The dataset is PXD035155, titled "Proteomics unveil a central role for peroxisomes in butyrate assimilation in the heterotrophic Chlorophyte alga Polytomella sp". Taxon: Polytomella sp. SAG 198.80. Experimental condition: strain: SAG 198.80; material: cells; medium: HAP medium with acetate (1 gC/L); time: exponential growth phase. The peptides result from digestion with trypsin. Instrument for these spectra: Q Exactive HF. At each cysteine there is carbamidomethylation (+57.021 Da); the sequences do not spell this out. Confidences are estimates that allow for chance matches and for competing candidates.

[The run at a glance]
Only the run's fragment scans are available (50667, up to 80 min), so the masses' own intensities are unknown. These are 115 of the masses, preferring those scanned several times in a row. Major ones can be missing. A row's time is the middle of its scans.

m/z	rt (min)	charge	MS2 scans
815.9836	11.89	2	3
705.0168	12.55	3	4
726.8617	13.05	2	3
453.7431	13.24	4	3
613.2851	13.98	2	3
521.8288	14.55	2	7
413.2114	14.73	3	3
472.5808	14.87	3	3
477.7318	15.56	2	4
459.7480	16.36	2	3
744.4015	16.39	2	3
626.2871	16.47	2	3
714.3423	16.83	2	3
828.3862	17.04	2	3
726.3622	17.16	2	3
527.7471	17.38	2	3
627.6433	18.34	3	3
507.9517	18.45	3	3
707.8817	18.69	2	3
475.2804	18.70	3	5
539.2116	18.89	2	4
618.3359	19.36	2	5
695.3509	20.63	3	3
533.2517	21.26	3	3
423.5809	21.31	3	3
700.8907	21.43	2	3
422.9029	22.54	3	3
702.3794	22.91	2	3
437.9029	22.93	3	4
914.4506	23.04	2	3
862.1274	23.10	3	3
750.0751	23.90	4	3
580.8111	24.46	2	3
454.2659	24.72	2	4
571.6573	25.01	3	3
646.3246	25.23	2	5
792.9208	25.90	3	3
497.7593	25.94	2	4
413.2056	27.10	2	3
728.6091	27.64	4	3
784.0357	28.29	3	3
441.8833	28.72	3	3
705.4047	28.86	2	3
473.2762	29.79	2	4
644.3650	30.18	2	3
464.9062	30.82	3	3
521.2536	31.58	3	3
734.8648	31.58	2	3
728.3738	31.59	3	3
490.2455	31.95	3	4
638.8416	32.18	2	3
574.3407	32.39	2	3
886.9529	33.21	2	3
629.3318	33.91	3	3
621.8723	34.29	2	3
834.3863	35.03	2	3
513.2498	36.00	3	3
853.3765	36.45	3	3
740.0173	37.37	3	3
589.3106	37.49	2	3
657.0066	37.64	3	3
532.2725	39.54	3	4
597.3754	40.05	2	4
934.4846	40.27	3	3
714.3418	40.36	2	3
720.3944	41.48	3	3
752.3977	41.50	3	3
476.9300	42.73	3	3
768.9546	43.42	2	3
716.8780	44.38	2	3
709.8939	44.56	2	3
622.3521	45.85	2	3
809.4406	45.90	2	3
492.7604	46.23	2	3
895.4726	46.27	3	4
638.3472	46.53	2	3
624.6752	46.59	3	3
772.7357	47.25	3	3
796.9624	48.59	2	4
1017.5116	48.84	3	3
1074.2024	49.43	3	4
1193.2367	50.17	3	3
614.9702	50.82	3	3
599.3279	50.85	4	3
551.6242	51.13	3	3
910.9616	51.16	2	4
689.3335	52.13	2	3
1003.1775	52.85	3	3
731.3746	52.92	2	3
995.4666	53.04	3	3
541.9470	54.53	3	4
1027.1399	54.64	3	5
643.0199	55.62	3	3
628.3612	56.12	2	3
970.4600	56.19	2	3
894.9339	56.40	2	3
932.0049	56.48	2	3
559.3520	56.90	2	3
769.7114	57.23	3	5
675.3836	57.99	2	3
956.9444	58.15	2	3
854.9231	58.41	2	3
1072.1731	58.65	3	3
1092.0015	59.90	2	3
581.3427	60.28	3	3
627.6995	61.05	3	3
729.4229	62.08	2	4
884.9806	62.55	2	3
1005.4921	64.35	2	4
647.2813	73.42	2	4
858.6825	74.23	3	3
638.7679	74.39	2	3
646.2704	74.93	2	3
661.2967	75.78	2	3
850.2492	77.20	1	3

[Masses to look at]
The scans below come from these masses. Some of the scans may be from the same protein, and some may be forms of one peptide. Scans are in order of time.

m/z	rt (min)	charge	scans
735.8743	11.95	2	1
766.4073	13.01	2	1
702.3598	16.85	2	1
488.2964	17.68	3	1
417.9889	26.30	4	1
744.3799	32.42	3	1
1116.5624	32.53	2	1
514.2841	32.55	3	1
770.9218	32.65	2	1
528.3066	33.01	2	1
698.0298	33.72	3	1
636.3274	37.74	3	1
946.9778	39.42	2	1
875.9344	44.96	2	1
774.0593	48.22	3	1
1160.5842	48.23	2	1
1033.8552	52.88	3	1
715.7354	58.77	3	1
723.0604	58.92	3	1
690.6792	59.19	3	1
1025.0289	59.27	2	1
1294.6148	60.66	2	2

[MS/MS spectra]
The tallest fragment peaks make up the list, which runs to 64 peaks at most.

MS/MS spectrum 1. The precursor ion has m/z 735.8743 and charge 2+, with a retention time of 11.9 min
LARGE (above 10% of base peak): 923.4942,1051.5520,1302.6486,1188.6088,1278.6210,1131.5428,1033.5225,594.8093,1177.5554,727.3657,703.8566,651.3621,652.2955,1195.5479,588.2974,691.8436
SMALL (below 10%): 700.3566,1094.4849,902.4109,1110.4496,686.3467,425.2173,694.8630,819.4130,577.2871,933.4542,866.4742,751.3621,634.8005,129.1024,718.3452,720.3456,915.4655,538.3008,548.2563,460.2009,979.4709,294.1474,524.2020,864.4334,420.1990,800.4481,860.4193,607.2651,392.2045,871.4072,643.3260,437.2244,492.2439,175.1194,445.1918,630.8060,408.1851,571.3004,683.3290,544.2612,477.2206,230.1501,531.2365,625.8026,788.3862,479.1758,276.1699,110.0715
Match: APNHQGSQIISYR - high
Source protein: Clathrin heavy chain (PPAR00522_LOCUS12783, A0A7S0V4E8, Polytomella parva)
Explained peaks:
imm(H)	110.0715
y1	175.1194
a4	392.2045
y3-NH3	408.1851
b4	420.1990
y3	425.2173
internal-PNHQ	477.2206
b5-NH3	531.2365
y4	538.3008
b5	548.2563
y10²⁺	594.8093
y12-NH3²⁺	691.8436
y12²⁺	700.3566
precursor-NH3²⁺	727.3657
y7	866.4742
y8	923.4942
b9	933.4542
y9	1051.5520
y10	1188.6088
b12-H2O	1278.6210
y11	1302.6486

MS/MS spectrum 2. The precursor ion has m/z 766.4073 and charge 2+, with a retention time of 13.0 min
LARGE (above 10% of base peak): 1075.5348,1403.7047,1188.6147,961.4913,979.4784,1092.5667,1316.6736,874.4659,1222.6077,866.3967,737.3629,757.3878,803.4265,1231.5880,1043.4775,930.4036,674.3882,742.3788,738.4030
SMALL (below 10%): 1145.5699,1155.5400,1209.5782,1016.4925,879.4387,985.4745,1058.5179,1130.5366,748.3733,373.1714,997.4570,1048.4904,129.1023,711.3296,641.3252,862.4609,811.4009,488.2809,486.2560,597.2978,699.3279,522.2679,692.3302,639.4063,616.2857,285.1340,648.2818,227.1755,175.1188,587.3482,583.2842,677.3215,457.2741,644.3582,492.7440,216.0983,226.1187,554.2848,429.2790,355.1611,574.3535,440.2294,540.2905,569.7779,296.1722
Match: KSQLNSAESVELAR - high
Source protein: Clathrin heavy chain (PPAR00522_LOCUS12783, A0A7S0V4E8, Polytomella parva)
Explained peaks:
y1	175.1188
internal-SQ	216.0983
a4	429.2790
b4	457.2741
y4	488.2809
b5-NH3	554.2848
y5	587.3482
b6-NH3	641.3252
y6	674.3882
y7	803.4265
y8	874.4659
y9	961.4913
y10-NH3	1058.5179
y10	1075.5348
y11	1188.6147
y12	1316.6736
y13	1403.7047
Looks chimeric with: DKEILEGM[Oxidation]GTTYR, charge 2, m/z 764.87; its peaks: b3 373.1714, b4 486.2560, y5 597.2978, y9 1043.4775

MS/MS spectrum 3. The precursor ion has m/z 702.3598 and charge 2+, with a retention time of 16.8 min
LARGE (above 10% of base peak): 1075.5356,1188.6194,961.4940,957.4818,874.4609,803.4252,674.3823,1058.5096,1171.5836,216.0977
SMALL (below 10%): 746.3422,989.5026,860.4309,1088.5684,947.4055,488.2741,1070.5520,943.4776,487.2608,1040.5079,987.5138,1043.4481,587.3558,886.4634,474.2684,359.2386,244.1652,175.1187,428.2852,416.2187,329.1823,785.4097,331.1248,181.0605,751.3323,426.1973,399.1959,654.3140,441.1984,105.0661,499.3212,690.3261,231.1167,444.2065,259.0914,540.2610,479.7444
Relative to scan 2, the neutral mass is about 128.10 Da lighter. The peaks in common include that scan's y1, y5, y6, y7, y8, y9, y10 and y11. Moved by the same mass: scan 2's b4 to 329.1823 (b3 here).
Match: SQLNSAESVELAR - high
Source protein: Clathrin heavy chain (PPAR00522_LOCUS12783, A0A7S0V4E8, Polytomella parva)
Explained peaks:
y1	175.1187
b2	216.0977
b3	329.1823
y3	359.2386
b4-NH3	426.1973
y5	587.3558
y6	674.3823
y7-H2O	785.4097
y7	803.4252
y8	874.4609
y9-H2O	943.4776
y9	961.4940
y10-NH3	1058.5096
y10	1075.5356
y11-NH3	1171.5836
y11	1188.6194

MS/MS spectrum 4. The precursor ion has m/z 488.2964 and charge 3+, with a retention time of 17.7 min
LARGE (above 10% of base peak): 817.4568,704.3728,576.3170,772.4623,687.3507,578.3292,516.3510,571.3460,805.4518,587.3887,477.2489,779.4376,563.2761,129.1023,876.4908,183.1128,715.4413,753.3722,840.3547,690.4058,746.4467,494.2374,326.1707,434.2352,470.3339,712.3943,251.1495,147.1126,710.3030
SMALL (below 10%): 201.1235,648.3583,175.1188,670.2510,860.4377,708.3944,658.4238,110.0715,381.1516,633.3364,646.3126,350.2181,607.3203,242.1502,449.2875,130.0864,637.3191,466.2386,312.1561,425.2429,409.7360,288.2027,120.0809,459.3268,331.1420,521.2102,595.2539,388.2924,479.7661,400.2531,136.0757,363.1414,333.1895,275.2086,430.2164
Match: LHVVELGGAAGALKK - high
Source protein: Clathrin heavy chain (PPAR00522_LOCUS12783, A0A7S0V4E8, Polytomella parva)
Explained peaks:
imm(H)	110.0715
y1-H2O	129.1023
y1-NH3	130.0864
y1	147.1126
internal-GAL	242.1502
b2	251.1495
y2	275.2086
b3	350.2181
y3	388.2924
b4	449.2875
y4	459.3268
y5	516.3510
b5	578.3292
y6	587.3887
y7	658.4238
y8	715.4413
y9	772.4623
b8	805.4518
b9	876.4908

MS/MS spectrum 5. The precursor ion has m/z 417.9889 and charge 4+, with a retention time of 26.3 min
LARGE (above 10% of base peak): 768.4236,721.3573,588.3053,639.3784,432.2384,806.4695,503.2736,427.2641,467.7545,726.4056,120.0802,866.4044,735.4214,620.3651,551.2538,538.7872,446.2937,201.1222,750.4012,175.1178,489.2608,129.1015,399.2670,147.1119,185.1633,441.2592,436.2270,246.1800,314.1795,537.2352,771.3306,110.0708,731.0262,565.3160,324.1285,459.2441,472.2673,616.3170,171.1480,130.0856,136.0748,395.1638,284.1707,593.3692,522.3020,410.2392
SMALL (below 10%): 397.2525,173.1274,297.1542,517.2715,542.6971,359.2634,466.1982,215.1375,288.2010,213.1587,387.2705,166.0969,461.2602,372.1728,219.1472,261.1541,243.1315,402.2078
Match: KGQILDAHAAAFSLVK - high
Source protein: Clathrin heavy chain (PPAR00522_LOCUS12783, A0A7S0V4E8, Polytomella parva)
Explained peaks:
imm(H)	110.0708
imm(F)	120.0802
y1-H2O	129.1015
y1-NH3	130.0856
y1	147.1119
y4-NH3²⁺	215.1375
y2	246.1800
b3-NH3	297.1542
b3	314.1795
internal-DAH	324.1285
y3	359.2634
internal-DAHA	395.1638
a4	399.2670
b4-NH3	410.2392
b4	427.2641
b8²⁺	432.2384
y4	446.2937
b9-NH3²⁺	459.2441
b9²⁺	467.7545
y9²⁺	472.2673
b10²⁺	503.2736
b11²⁺	538.7872
y5	593.3692
b7	726.4056
y8	806.4695

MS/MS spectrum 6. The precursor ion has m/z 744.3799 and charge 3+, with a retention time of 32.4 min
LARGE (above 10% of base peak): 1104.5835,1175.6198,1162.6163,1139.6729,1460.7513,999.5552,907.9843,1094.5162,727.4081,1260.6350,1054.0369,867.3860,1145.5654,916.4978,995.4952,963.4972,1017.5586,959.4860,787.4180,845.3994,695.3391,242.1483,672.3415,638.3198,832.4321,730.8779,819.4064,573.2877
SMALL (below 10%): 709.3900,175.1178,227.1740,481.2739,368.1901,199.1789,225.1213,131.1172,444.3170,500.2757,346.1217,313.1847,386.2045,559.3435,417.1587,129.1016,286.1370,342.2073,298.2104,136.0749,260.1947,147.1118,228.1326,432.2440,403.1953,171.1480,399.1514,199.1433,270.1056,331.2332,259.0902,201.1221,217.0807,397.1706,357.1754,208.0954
Match: LQASEELGDLASTGGDKDLALK - high
Source protein: Clathrin heavy chain (PPAR00522_LOCUS12783, A0A7S0V4E8, Polytomella parva)
Explained peaks:
y1-H2O	129.1016
y1	147.1118
b2-NH3	225.1213
b2	242.1483
y2	260.1947
internal-LGD	286.1370
internal-LAL	298.2104
b3	313.1847
y3	331.2332
internal-SEE	346.1217
internal-GDLA	357.1754
internal-ASEE	417.1587
y4	444.3170
y10-H2O²⁺	500.2757
y5	559.3435
y15²⁺	730.8779
y16²⁺	787.4180
y9	916.4978
y20²⁺	995.4952
y10	1017.5586
y11	1104.5835
y12	1175.6198
y15	1460.7513

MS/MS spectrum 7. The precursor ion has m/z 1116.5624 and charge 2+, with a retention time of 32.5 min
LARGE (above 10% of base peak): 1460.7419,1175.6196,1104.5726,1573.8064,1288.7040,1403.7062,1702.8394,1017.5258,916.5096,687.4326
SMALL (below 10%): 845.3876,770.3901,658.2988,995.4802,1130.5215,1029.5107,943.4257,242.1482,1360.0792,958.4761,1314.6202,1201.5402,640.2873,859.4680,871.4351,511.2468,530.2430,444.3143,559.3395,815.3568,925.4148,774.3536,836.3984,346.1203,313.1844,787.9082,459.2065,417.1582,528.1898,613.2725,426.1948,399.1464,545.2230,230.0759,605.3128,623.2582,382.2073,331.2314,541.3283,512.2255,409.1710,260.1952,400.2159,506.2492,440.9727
Match: LQASEELGDLASTGGDKDLALK isolated at M+1 - high
Source protein: Clathrin heavy chain (PPAR00522_LOCUS12783, A0A7S0V4E8, Polytomella parva)
Explained peaks:
internal-GGD	230.0759
b2	242.1482
y2	260.1952
b3	313.1844
y3	331.2314
internal-SEE	346.1203
b4-H2O	382.2073
b4	400.2159
internal-ASEE	417.1582
y4	444.3143
internal-SEEL	459.2065
b5-H2O	511.2468
b5-NH3	512.2255
y5-H2O	541.3283
y5	559.3395
b6-H2O	640.2873
b6	658.2988
y6	687.4326
y9	916.5096
b9-H2O	925.4148
b9	943.4257
y11	1104.5726
y12	1175.6196
y13	1288.7040
y15	1460.7419

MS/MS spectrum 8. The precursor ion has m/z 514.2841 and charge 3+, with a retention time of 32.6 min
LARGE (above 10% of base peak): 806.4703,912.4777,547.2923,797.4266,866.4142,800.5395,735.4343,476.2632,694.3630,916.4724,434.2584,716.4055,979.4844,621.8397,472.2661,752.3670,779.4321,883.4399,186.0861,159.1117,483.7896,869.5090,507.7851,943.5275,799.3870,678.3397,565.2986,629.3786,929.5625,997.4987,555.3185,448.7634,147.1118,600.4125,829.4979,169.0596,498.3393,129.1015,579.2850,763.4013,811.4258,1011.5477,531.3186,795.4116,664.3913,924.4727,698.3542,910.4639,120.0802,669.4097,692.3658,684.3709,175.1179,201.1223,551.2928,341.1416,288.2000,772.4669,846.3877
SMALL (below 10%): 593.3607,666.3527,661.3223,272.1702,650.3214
Against scan 5, this peptide measures about 128.10 Da lighter. The peaks in common include scan 5's y1, y5, y8 and y9²⁺. Shifted by that mass: that scan's b3 to 186.0861 (b2 here).
Match: GQILDAHAAAFSLVK - high
Source protein: Clathrin heavy chain (PPAR00522_LOCUS12783, A0A7S0V4E8, Polytomella parva)
Explained peaks:
imm(F)	120.0802
y1-H2O	129.1015
y1	147.1118
b2-NH3	169.0596
b2	186.0861
y9²⁺	472.2661
y10²⁺	507.7851
y11²⁺	565.2986
y5	593.3607
y12²⁺	621.8397
y6	664.3913
y7	735.4343
y8	806.4703
y9	943.5275

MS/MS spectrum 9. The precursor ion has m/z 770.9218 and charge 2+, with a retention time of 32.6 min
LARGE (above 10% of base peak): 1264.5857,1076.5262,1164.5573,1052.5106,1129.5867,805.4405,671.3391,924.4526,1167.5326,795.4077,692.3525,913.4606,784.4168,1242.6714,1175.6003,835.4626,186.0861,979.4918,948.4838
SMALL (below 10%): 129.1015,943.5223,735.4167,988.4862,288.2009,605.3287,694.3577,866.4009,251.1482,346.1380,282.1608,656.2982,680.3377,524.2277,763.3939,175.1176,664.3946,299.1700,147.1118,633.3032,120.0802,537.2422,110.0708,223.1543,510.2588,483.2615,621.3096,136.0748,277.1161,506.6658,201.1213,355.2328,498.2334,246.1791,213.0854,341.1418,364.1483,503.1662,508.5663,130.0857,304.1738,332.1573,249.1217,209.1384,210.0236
Same neutral mass as scan 8, at another charge and at about the same time. Recurring here: that scan's b2, y1, y6 and y9.
Match: GQILDAHAAAFSLVK - high
Source protein: Clathrin heavy chain (PPAR00522_LOCUS12783, A0A7S0V4E8, Polytomella parva)
Explained peaks:
imm(H)	110.0708
imm(F)	120.0802
y1-H2O	129.1015
y1-NH3	130.0857
y1	147.1118
b2	186.0861
y2	246.1791
b3	299.1700
internal-QIL	355.2328
b5-NH3	510.2588
y6	664.3946
y9	943.5223
b10	948.4838
y11	1129.5867
b12-H2O	1164.5573
y12	1242.6714

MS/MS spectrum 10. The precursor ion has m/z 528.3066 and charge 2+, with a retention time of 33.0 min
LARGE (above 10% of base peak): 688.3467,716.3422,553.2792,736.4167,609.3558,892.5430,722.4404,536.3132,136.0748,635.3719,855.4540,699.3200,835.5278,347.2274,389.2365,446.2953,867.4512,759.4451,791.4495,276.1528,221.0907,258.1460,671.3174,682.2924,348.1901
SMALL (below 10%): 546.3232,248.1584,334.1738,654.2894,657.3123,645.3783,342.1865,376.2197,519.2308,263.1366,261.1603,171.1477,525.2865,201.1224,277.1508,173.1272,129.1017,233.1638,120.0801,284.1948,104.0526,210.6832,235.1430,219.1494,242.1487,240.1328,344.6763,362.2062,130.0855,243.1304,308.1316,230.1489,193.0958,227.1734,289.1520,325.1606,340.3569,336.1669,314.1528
Match: YGLIYVVTK - high
Source protein: Clathrin heavy chain (PPAR00522_LOCUS12783, A0A7S0V4E8, Polytomella parva)
Explained peaks:
y1-H2O	129.1017
y1-NH3	130.0855
imm(Y)	136.0748
a2	193.0958
b2	221.0907
y2-H2O	230.1489
y2	248.1584
internal-GLI	284.1948
b3	334.1738
y3	347.2274
internal-YVV	362.2062
internal-IYV	376.2197
y4	446.2953
y5	609.3558
y6	722.4404
y7	835.5278
y8	892.5430

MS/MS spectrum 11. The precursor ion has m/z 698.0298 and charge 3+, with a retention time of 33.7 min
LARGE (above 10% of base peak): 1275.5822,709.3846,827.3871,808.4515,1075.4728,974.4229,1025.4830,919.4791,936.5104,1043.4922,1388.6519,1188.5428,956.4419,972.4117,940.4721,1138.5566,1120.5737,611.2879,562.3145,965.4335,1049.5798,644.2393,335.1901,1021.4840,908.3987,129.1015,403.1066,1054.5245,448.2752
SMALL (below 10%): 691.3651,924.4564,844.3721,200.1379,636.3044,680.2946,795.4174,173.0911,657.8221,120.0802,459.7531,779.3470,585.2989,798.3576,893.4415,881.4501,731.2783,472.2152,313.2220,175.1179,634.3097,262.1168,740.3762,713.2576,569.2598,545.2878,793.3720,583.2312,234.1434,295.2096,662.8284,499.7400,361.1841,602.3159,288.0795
Match: AKLPDSTNESLQVFNLTSK - high
Source protein: Clathrin heavy chain (PPAR00522_LOCUS12783, A0A7S0V4E8, Polytomella parva)
Explained peaks:
imm(F)	120.0802
y1-H2O	129.1015
b2	200.1379
y2	234.1434
internal-FN	262.1168
b3-H2O	295.2096
b3	313.2220
y3	335.1901
internal-VFN	361.1841
y4	448.2752
y8-H2O²⁺	459.7531
y5-NH3	545.2878
y5	562.3145
b12-NH3²⁺	634.3097
y6	709.3846
y7	808.4515
y8-NH3	919.4791
y8	936.5104
b10-H2O	1025.4830
b10	1043.4922
b11-H2O	1138.5566
Looks chimeric with: AEDDGDVLSLTFESPSHDR, charge 3, m/z 697.31; its peaks: y1 175.1179, y5 611.2879, y8 974.4229, y9 1075.4728, y11 1275.5822

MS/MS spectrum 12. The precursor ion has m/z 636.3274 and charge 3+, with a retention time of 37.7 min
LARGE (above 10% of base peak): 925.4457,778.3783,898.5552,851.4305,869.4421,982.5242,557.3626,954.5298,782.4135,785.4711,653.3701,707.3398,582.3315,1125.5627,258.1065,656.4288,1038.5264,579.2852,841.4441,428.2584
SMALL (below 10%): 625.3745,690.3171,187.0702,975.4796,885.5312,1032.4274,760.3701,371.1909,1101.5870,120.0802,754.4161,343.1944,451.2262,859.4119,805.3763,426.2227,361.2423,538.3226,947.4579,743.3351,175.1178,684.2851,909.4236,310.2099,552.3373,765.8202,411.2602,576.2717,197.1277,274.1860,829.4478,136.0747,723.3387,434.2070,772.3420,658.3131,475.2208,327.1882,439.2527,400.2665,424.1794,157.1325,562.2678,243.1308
Match: RASLPGAESLFAQQFER - high
Source protein: Clathrin heavy chain (PPAR00522_LOCUS12783, A0A7S0V4E8, Polytomella parva)
Explained peaks:
imm(F)	120.0802
y1	175.1178
internal-GAE	258.1065
b7²⁺	327.1882
a4	400.2665
b9-H2O²⁺	426.2227
b4	428.2584
y3	451.2262
y4	579.2852
b6	582.3315
a7	625.3745
b7	653.3701
y5-NH3	690.3171
y5	707.3398
a8	754.4161
y6-H2O	760.3701
y6	778.3783
b8	782.4135
a9	841.4441
b9-H2O	851.4305
b9	869.4421
y7	925.4457
a10	954.5298
b10	982.5242
y8	1038.5264
y9	1125.5627

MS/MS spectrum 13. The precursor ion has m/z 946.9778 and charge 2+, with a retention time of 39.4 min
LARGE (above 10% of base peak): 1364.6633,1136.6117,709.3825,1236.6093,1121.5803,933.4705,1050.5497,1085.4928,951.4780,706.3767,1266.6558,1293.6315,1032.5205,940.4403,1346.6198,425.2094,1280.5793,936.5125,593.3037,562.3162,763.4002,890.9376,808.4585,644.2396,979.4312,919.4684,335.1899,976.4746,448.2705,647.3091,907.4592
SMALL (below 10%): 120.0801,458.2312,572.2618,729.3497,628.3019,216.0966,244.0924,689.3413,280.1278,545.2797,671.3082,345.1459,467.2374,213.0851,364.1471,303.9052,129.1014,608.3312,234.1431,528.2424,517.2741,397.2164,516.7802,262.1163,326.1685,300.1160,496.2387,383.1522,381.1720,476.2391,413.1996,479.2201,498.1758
Relative to scan 11, the neutral mass is about 199.13 Da lighter. Shared peaks include scan 11's y2, y3, y4, y5, y6, y7 and y8.
Match: LPDSTNESLQVFNLTSK - high
Source protein: Clathrin heavy chain (PPAR00522_LOCUS12783, A0A7S0V4E8, Polytomella parva)
Explained peaks:
imm(F)	120.0801
y1-H2O	129.1014
y2	234.1431
internal-PDS	300.1160
b3	326.1685
y3	335.1899
b4	413.1996
y4	448.2705
b5-H2O	496.2387
y9-NH3²⁺	516.7802
y5-NH3	545.2797
y5	562.3162
b6	628.3019
y6	709.3825
y7	808.4585
y8-NH3	919.4684
y8	936.5125
b10	1085.4928
y10	1136.6117

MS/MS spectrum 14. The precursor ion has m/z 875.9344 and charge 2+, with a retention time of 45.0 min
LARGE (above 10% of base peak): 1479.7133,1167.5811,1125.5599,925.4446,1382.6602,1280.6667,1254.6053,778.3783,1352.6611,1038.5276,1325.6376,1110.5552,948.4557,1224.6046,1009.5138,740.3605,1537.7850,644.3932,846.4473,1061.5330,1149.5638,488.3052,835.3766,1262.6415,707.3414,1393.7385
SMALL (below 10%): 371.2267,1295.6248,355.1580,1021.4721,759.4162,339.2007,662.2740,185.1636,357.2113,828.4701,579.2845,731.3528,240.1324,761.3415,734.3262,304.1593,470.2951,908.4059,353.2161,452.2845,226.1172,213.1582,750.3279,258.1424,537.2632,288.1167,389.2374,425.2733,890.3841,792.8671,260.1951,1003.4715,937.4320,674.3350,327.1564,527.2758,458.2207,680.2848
Relative to scan 12, the neutral mass is about 156.11 Da lighter. Recurring here: scan 12's y4, y5, y6, y7, y8 and y9.
Match: ASLPGAESLFAQQFER - high
Source protein: Clathrin heavy chain (PPAR00522_LOCUS12783, A0A7S0V4E8, Polytomella parva)
Explained peaks:
internal-PGA	226.1172
internal-AES	288.1167
y2	304.1593
internal-LPGA	339.2007
internal-PGAE	355.1580
y4	579.2845
y5	707.3414
y13-H2O²⁺	731.3528
y13²⁺	740.3605
y6	778.3783
y7	925.4446
y8	1038.5276
y9	1125.5599
y10	1254.6053
y11	1325.6376
y12	1382.6602
y13	1479.7133

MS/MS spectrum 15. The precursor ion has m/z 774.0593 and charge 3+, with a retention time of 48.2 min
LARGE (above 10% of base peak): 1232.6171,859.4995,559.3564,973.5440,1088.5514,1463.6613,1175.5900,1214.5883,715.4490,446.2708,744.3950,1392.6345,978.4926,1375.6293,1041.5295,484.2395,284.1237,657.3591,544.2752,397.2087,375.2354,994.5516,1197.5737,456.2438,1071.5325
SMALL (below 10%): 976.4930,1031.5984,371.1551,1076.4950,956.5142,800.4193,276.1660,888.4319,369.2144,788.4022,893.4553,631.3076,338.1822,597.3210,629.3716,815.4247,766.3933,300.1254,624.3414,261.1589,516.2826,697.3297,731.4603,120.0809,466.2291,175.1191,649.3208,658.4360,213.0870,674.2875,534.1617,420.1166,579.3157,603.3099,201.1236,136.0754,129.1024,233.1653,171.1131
Match: ISPDAIFLACGSDNSGGVLAVTR - high
Source protein: Clathrin heavy chain (PPAR00522_LOCUS12783, A0A7S0V4E8, Polytomella parva)
Explained peaks:
imm(F)	120.0809
internal-AV	171.1131
y1	175.1191
b2	201.1236
internal-PD	213.0870
internal-IF-CO	233.1653
internal-IF	261.1589
y2	276.1660
internal-PDA	284.1237
internal-SPDA	371.1551
y3	375.2354
internal-PDAI	397.2087
internal-CGSD	420.1166
y4	446.2708
a5	456.2438
b5-H2O	466.2291
b5	484.2395
internal-PDAIF	544.2752
y5	559.3564
b6-H2O	579.3157
b6	597.3210
internal-PDAIFL	657.3591
y6	658.4360
y7	715.4490
b7	744.3950
y9	859.4995
y10-NH3	956.5142
y10	973.5440
y11-NH3	1071.5325
b10	1088.5514
y12	1175.5900
b12-H2O	1214.5883
b12	1232.6171
y14-NH3	1375.6293
y14	1392.6345

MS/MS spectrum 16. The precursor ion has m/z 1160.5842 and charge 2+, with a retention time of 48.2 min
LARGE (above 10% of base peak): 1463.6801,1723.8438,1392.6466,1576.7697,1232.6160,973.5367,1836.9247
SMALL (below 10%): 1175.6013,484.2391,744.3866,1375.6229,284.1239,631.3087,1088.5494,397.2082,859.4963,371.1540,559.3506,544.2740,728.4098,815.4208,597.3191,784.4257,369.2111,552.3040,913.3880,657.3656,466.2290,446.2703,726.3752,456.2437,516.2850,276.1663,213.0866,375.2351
Same neutral mass as scan 15, at another charge and at about the same time. Shared peaks include that scan's y2, y3, y4, y5, y9, y10, y12 and y14.
Match: ISPDAIFLACGSDNSGGVLAVTR - high
Source protein: Clathrin heavy chain (PPAR00522_LOCUS12783, A0A7S0V4E8, Polytomella parva)
Explained peaks:
internal-PD	213.0866
y2	276.1663
internal-PDA	284.1239
internal-SPDA	371.1540
y3	375.2351
internal-PDAI	397.2082
y4	446.2703
a5	456.2437
b5-H2O	466.2290
b5	484.2391
internal-PDAIF	544.2740
y5	559.3506
b6	597.3191
b7-H2O	726.3752
b7	744.3866
y9	859.4963
y10	973.5367
b10	1088.5494
y12	1175.6013
b12	1232.6160
y14-NH3	1375.6229
y14	1392.6466
y15	1463.6801
y16	1576.7697
y17	1723.8438
y18	1836.9247

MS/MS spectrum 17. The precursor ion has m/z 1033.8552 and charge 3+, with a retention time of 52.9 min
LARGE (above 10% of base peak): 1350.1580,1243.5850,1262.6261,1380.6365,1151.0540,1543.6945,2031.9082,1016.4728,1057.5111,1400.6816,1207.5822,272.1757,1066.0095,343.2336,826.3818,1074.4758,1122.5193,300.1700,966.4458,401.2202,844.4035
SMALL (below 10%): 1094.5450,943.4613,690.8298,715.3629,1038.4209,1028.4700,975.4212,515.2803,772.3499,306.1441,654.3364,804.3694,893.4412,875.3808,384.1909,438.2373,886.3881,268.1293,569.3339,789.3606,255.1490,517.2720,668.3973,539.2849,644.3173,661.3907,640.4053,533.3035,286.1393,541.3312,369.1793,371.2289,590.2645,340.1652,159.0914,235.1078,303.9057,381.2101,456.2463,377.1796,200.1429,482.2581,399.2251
Match: WITPSTLGLVTSNSVYHWNVEAEGDPVK - high
Source protein: Clathrin heavy chain (PPAR00522_LOCUS12783, A0A7S0V4E8, Polytomella parva)
Explained peaks:
imm(W)	159.0914
internal-TPS-H2O	268.1293
a2	272.1757
internal-TPS	286.1393
b2	300.1700
y3	343.2336
internal-GLVT	371.2289
b3	401.2202
y5	515.2803
y6	644.3173
y12²⁺	690.8298
y7	715.3629
y13²⁺	772.3499
y8-H2O	826.3818
y8	844.4035
y9	943.4613
y18²⁺	1016.4728
y10	1057.5111
y19²⁺	1066.0095
y21²⁺	1151.0540
y22²⁺	1207.5822
y11	1243.5850
y25²⁺	1350.1580
y12	1380.6365
y26²⁺	1400.6816
y13	1543.6945
y18	2031.9082

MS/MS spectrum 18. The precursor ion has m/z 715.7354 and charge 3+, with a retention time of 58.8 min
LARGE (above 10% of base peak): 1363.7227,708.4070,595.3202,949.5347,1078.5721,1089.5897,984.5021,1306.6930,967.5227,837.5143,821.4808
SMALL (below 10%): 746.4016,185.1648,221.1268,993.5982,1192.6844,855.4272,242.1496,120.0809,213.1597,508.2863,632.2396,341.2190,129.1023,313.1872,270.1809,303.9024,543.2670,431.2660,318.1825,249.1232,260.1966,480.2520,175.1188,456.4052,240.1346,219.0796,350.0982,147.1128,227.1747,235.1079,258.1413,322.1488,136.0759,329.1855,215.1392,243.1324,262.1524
Match: VIGALAEKGDIEQLLSFVSR - high
Source protein: Clathrin heavy chain (PPAR00522_LOCUS12783, A0A7S0V4E8, Polytomella parva)
Explained peaks:
imm(F)	120.0809
y1	175.1188
a2	185.1648
b2	213.1597
internal-IE-CO	215.1392
internal-LL	227.1747
internal-SF	235.1079
internal-QL	242.1496
internal-IE	243.1324
y2	262.1524
b3	270.1809
internal-GALA	313.1872
b4	341.2190
y4	508.2863
y5	595.3202
y6	708.4070
y13²⁺	746.4016
y7	821.4808
y8	949.5347
y9	1078.5721
y11	1306.6930
y12	1363.7227

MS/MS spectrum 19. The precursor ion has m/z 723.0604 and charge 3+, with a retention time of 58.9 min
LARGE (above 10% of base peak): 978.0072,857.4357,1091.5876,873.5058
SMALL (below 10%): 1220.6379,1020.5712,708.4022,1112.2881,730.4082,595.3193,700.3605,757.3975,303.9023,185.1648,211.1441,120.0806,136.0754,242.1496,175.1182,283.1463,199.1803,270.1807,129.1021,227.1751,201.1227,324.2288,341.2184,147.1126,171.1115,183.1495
Match: VIGALAEKGDIEQLLSFVSR, carrying a sodium ion in place of a proton (+21.982 Da) at an undetermined site - low
Source protein: Clathrin heavy chain (PPAR00522_LOCUS12783, A0A7S0V4E8, Polytomella parva), if the peptide is right
Explained peaks:
imm(F)	120.0806
internal-IG	171.1115
y1	175.1182
a2	185.1648
internal-LL-CO	199.1803
internal-LS	201.1227
internal-LL	227.1751
internal-QL	242.1496
b3	270.1807
b4	341.2184
y5	595.3193
y6	708.4022
y13²⁺	757.3975
y15²⁺	857.4357
y18²⁺	978.0072

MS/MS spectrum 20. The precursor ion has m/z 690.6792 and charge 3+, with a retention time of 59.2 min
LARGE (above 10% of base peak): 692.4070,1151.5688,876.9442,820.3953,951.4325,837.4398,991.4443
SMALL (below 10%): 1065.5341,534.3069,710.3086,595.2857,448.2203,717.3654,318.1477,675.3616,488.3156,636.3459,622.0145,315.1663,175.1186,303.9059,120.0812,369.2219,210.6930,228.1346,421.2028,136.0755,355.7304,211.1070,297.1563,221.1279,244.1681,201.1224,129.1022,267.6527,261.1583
Match: M[Oxidation]GLLFIYDLETTTPVYR plus a sodium ion in place of a proton (+21.982 Da), site not determined - low
Source protein: Clathrin heavy chain (PPAR00522_LOCUS12783, A0A7S0V4E8, Polytomella parva), if the peptide is right
Explained peaks:
imm(F)	120.0812
imm(Y)	136.0755
y1	175.1186
y4²⁺	267.6527
b3	318.1477
y4	534.3069
y13²⁺	820.3953
y7	837.4398
y14²⁺	876.9442
b8	991.4443

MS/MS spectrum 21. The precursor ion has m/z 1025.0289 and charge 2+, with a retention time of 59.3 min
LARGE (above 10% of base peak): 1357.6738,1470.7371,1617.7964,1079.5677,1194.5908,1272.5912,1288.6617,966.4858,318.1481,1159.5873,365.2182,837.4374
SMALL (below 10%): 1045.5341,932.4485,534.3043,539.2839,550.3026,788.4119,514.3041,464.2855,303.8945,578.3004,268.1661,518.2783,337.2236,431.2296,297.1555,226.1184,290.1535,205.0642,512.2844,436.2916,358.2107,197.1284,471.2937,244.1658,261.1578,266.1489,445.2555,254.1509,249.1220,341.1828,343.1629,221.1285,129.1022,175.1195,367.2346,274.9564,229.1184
Match: M[Oxidation]GLLFIYDLETTTPVYR isolated at M+1 - high
Source protein: Clathrin heavy chain (PPAR00522_LOCUS12783, A0A7S0V4E8, Polytomella parva)
Explained peaks:
y1	175.1195
internal-PV	197.1284
b2	205.0642
internal-DL	229.1184
b3-CH4SO	254.1509
internal-LF	261.1578
a3	290.1535
b3	318.1481
b4-CH4SO	367.2346
b4	431.2296
b5-CH4SO	514.3041
y4	534.3043
a5	550.3026
b5	578.3004
y7	837.4374
y8	966.4858
y9	1079.5677
y10	1194.5908
y11	1357.6738
y12	1470.7371
y13	1617.7964

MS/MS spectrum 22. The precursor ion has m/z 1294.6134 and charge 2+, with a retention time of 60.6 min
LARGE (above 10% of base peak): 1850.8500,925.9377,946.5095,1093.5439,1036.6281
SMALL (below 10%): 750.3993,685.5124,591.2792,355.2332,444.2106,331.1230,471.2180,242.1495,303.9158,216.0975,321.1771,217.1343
Match: NTDLFFPPEFGDDFPVSLQTSSK - fairly high
Source protein: Clathrin heavy chain (PPAR00522_LOCUS12783, A0A7S0V4E8, Polytomella parva)
Explained peaks:
b2	216.0975
internal-LQ	242.1495
y3	321.1771
b3	331.1230
b4	444.2106
b5	591.2792
y7	750.3993
y17²⁺	925.9377
y9	946.5095
y17	1850.8500

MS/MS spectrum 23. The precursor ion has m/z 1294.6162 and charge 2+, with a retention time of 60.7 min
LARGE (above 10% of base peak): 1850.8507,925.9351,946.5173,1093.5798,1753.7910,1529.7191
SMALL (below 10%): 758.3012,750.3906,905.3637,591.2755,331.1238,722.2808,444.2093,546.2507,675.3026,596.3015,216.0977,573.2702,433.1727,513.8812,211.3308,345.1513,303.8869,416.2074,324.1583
Same precursor as scan 22 and at about the same time. Recurring here: that scan's b2, b3, b4, b5, y7, y9, y17 and y17²⁺.
Match: NTDLFFPPEFGDDFPVSLQTSSK - fairly high
Source protein: Clathrin heavy chain (PPAR00522_LOCUS12783, A0A7S0V4E8, Polytomella parva)
Explained peaks:
b2	216.0977
b3	331.1238
b4	444.2093
b5-H2O	573.2702
b5	591.2755
y11-NH3²⁺	596.3015
y7	750.3906
y17²⁺	925.9351
y9	946.5173
y10	1093.5798
y17	1850.8507

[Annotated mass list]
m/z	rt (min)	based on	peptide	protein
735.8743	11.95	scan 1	APNHQGSQIISYR	Clathrin heavy chain (A0A7S0V4E8)
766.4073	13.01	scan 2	KSQLNSAESVELAR	Clathrin heavy chain (A0A7S0V4E8)
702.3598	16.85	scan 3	SQLNSAESVELAR	Clathrin heavy chain (A0A7S0V4E8)
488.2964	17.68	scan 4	LHVVELGGAAGALKK	Clathrin heavy chain (A0A7S0V4E8)
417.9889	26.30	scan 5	KGQILDAHAAAFSLVK	Clathrin heavy chain (A0A7S0V4E8)
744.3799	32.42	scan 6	LQASEELGDLASTGGDKDLALK	Clathrin heavy chain (A0A7S0V4E8)
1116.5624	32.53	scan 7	LQASEELGDLASTGGDKDLALK isolated at M+1	Clathrin heavy chain (A0A7S0V4E8)
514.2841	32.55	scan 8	GQILDAHAAAFSLVK	Clathrin heavy chain (A0A7S0V4E8)
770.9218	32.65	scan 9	GQILDAHAAAFSLVK	Clathrin heavy chain (A0A7S0V4E8)
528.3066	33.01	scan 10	YGLIYVVTK	Clathrin heavy chain (A0A7S0V4E8)
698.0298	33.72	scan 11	AKLPDSTNESLQVFNLTSK	Clathrin heavy chain (A0A7S0V4E8)
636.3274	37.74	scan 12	RASLPGAESLFAQQFER	Clathrin heavy chain (A0A7S0V4E8)
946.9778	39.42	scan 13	LPDSTNESLQVFNLTSK	Clathrin heavy chain (A0A7S0V4E8)
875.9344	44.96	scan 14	ASLPGAESLFAQQFER	Clathrin heavy chain (A0A7S0V4E8)
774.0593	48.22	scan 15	ISPDAIFLACGSDNSGGVLAVTR	Clathrin heavy chain (A0A7S0V4E8)
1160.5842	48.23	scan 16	ISPDAIFLACGSDNSGGVLAVTR	Clathrin heavy chain (A0A7S0V4E8)
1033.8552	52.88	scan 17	WITPSTLGLVTSNSVYHWNVEAEGDPVK	Clathrin heavy chain (A0A7S0V4E8)
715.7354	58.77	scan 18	VIGALAEKGDIEQLLSFVSR	Clathrin heavy chain (A0A7S0V4E8)
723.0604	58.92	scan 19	VIGALAEKGDIEQLLSFVSR plus a sodium ion in place of a proton (+21.982 Da), site not determined (only a guess)	Clathrin heavy chain (A0A7S0V4E8), if the peptide is right
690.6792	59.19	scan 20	M[Oxidation]GLLFIYDLETTTPVYR plus a sodium ion in place of a proton (+21.982 Da), site not determined (only a guess)	Clathrin heavy chain (A0A7S0V4E8), if the peptide is right
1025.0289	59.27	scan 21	M[Oxidation]GLLFIYDLETTTPVYR isolated at M+1	Clathrin heavy chain (A0A7S0V4E8)
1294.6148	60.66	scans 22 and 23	NTDLFFPPEFGDDFPVSLQTSSK	Clathrin heavy chain (A0A7S0V4E8)

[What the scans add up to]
- Scans 1, 2, 3, 4, 5, 6, 7, 8, 9, 10, 11, 12, 13, 14, 15, 16, 17, 18, 21, 22 and 23: 17 peptides of Clathrin heavy chain (PPAR00522_LOCUS12783, A0A7S0V4E8, Polytomella parva). These scans cover residues 82-100, 117-144, 149-161, 198-213, 238-301, 304-326, 359-375, 429-442, 462-483 and 494-513 of its 1679 residues. Scans 19 and 20 may belong here too.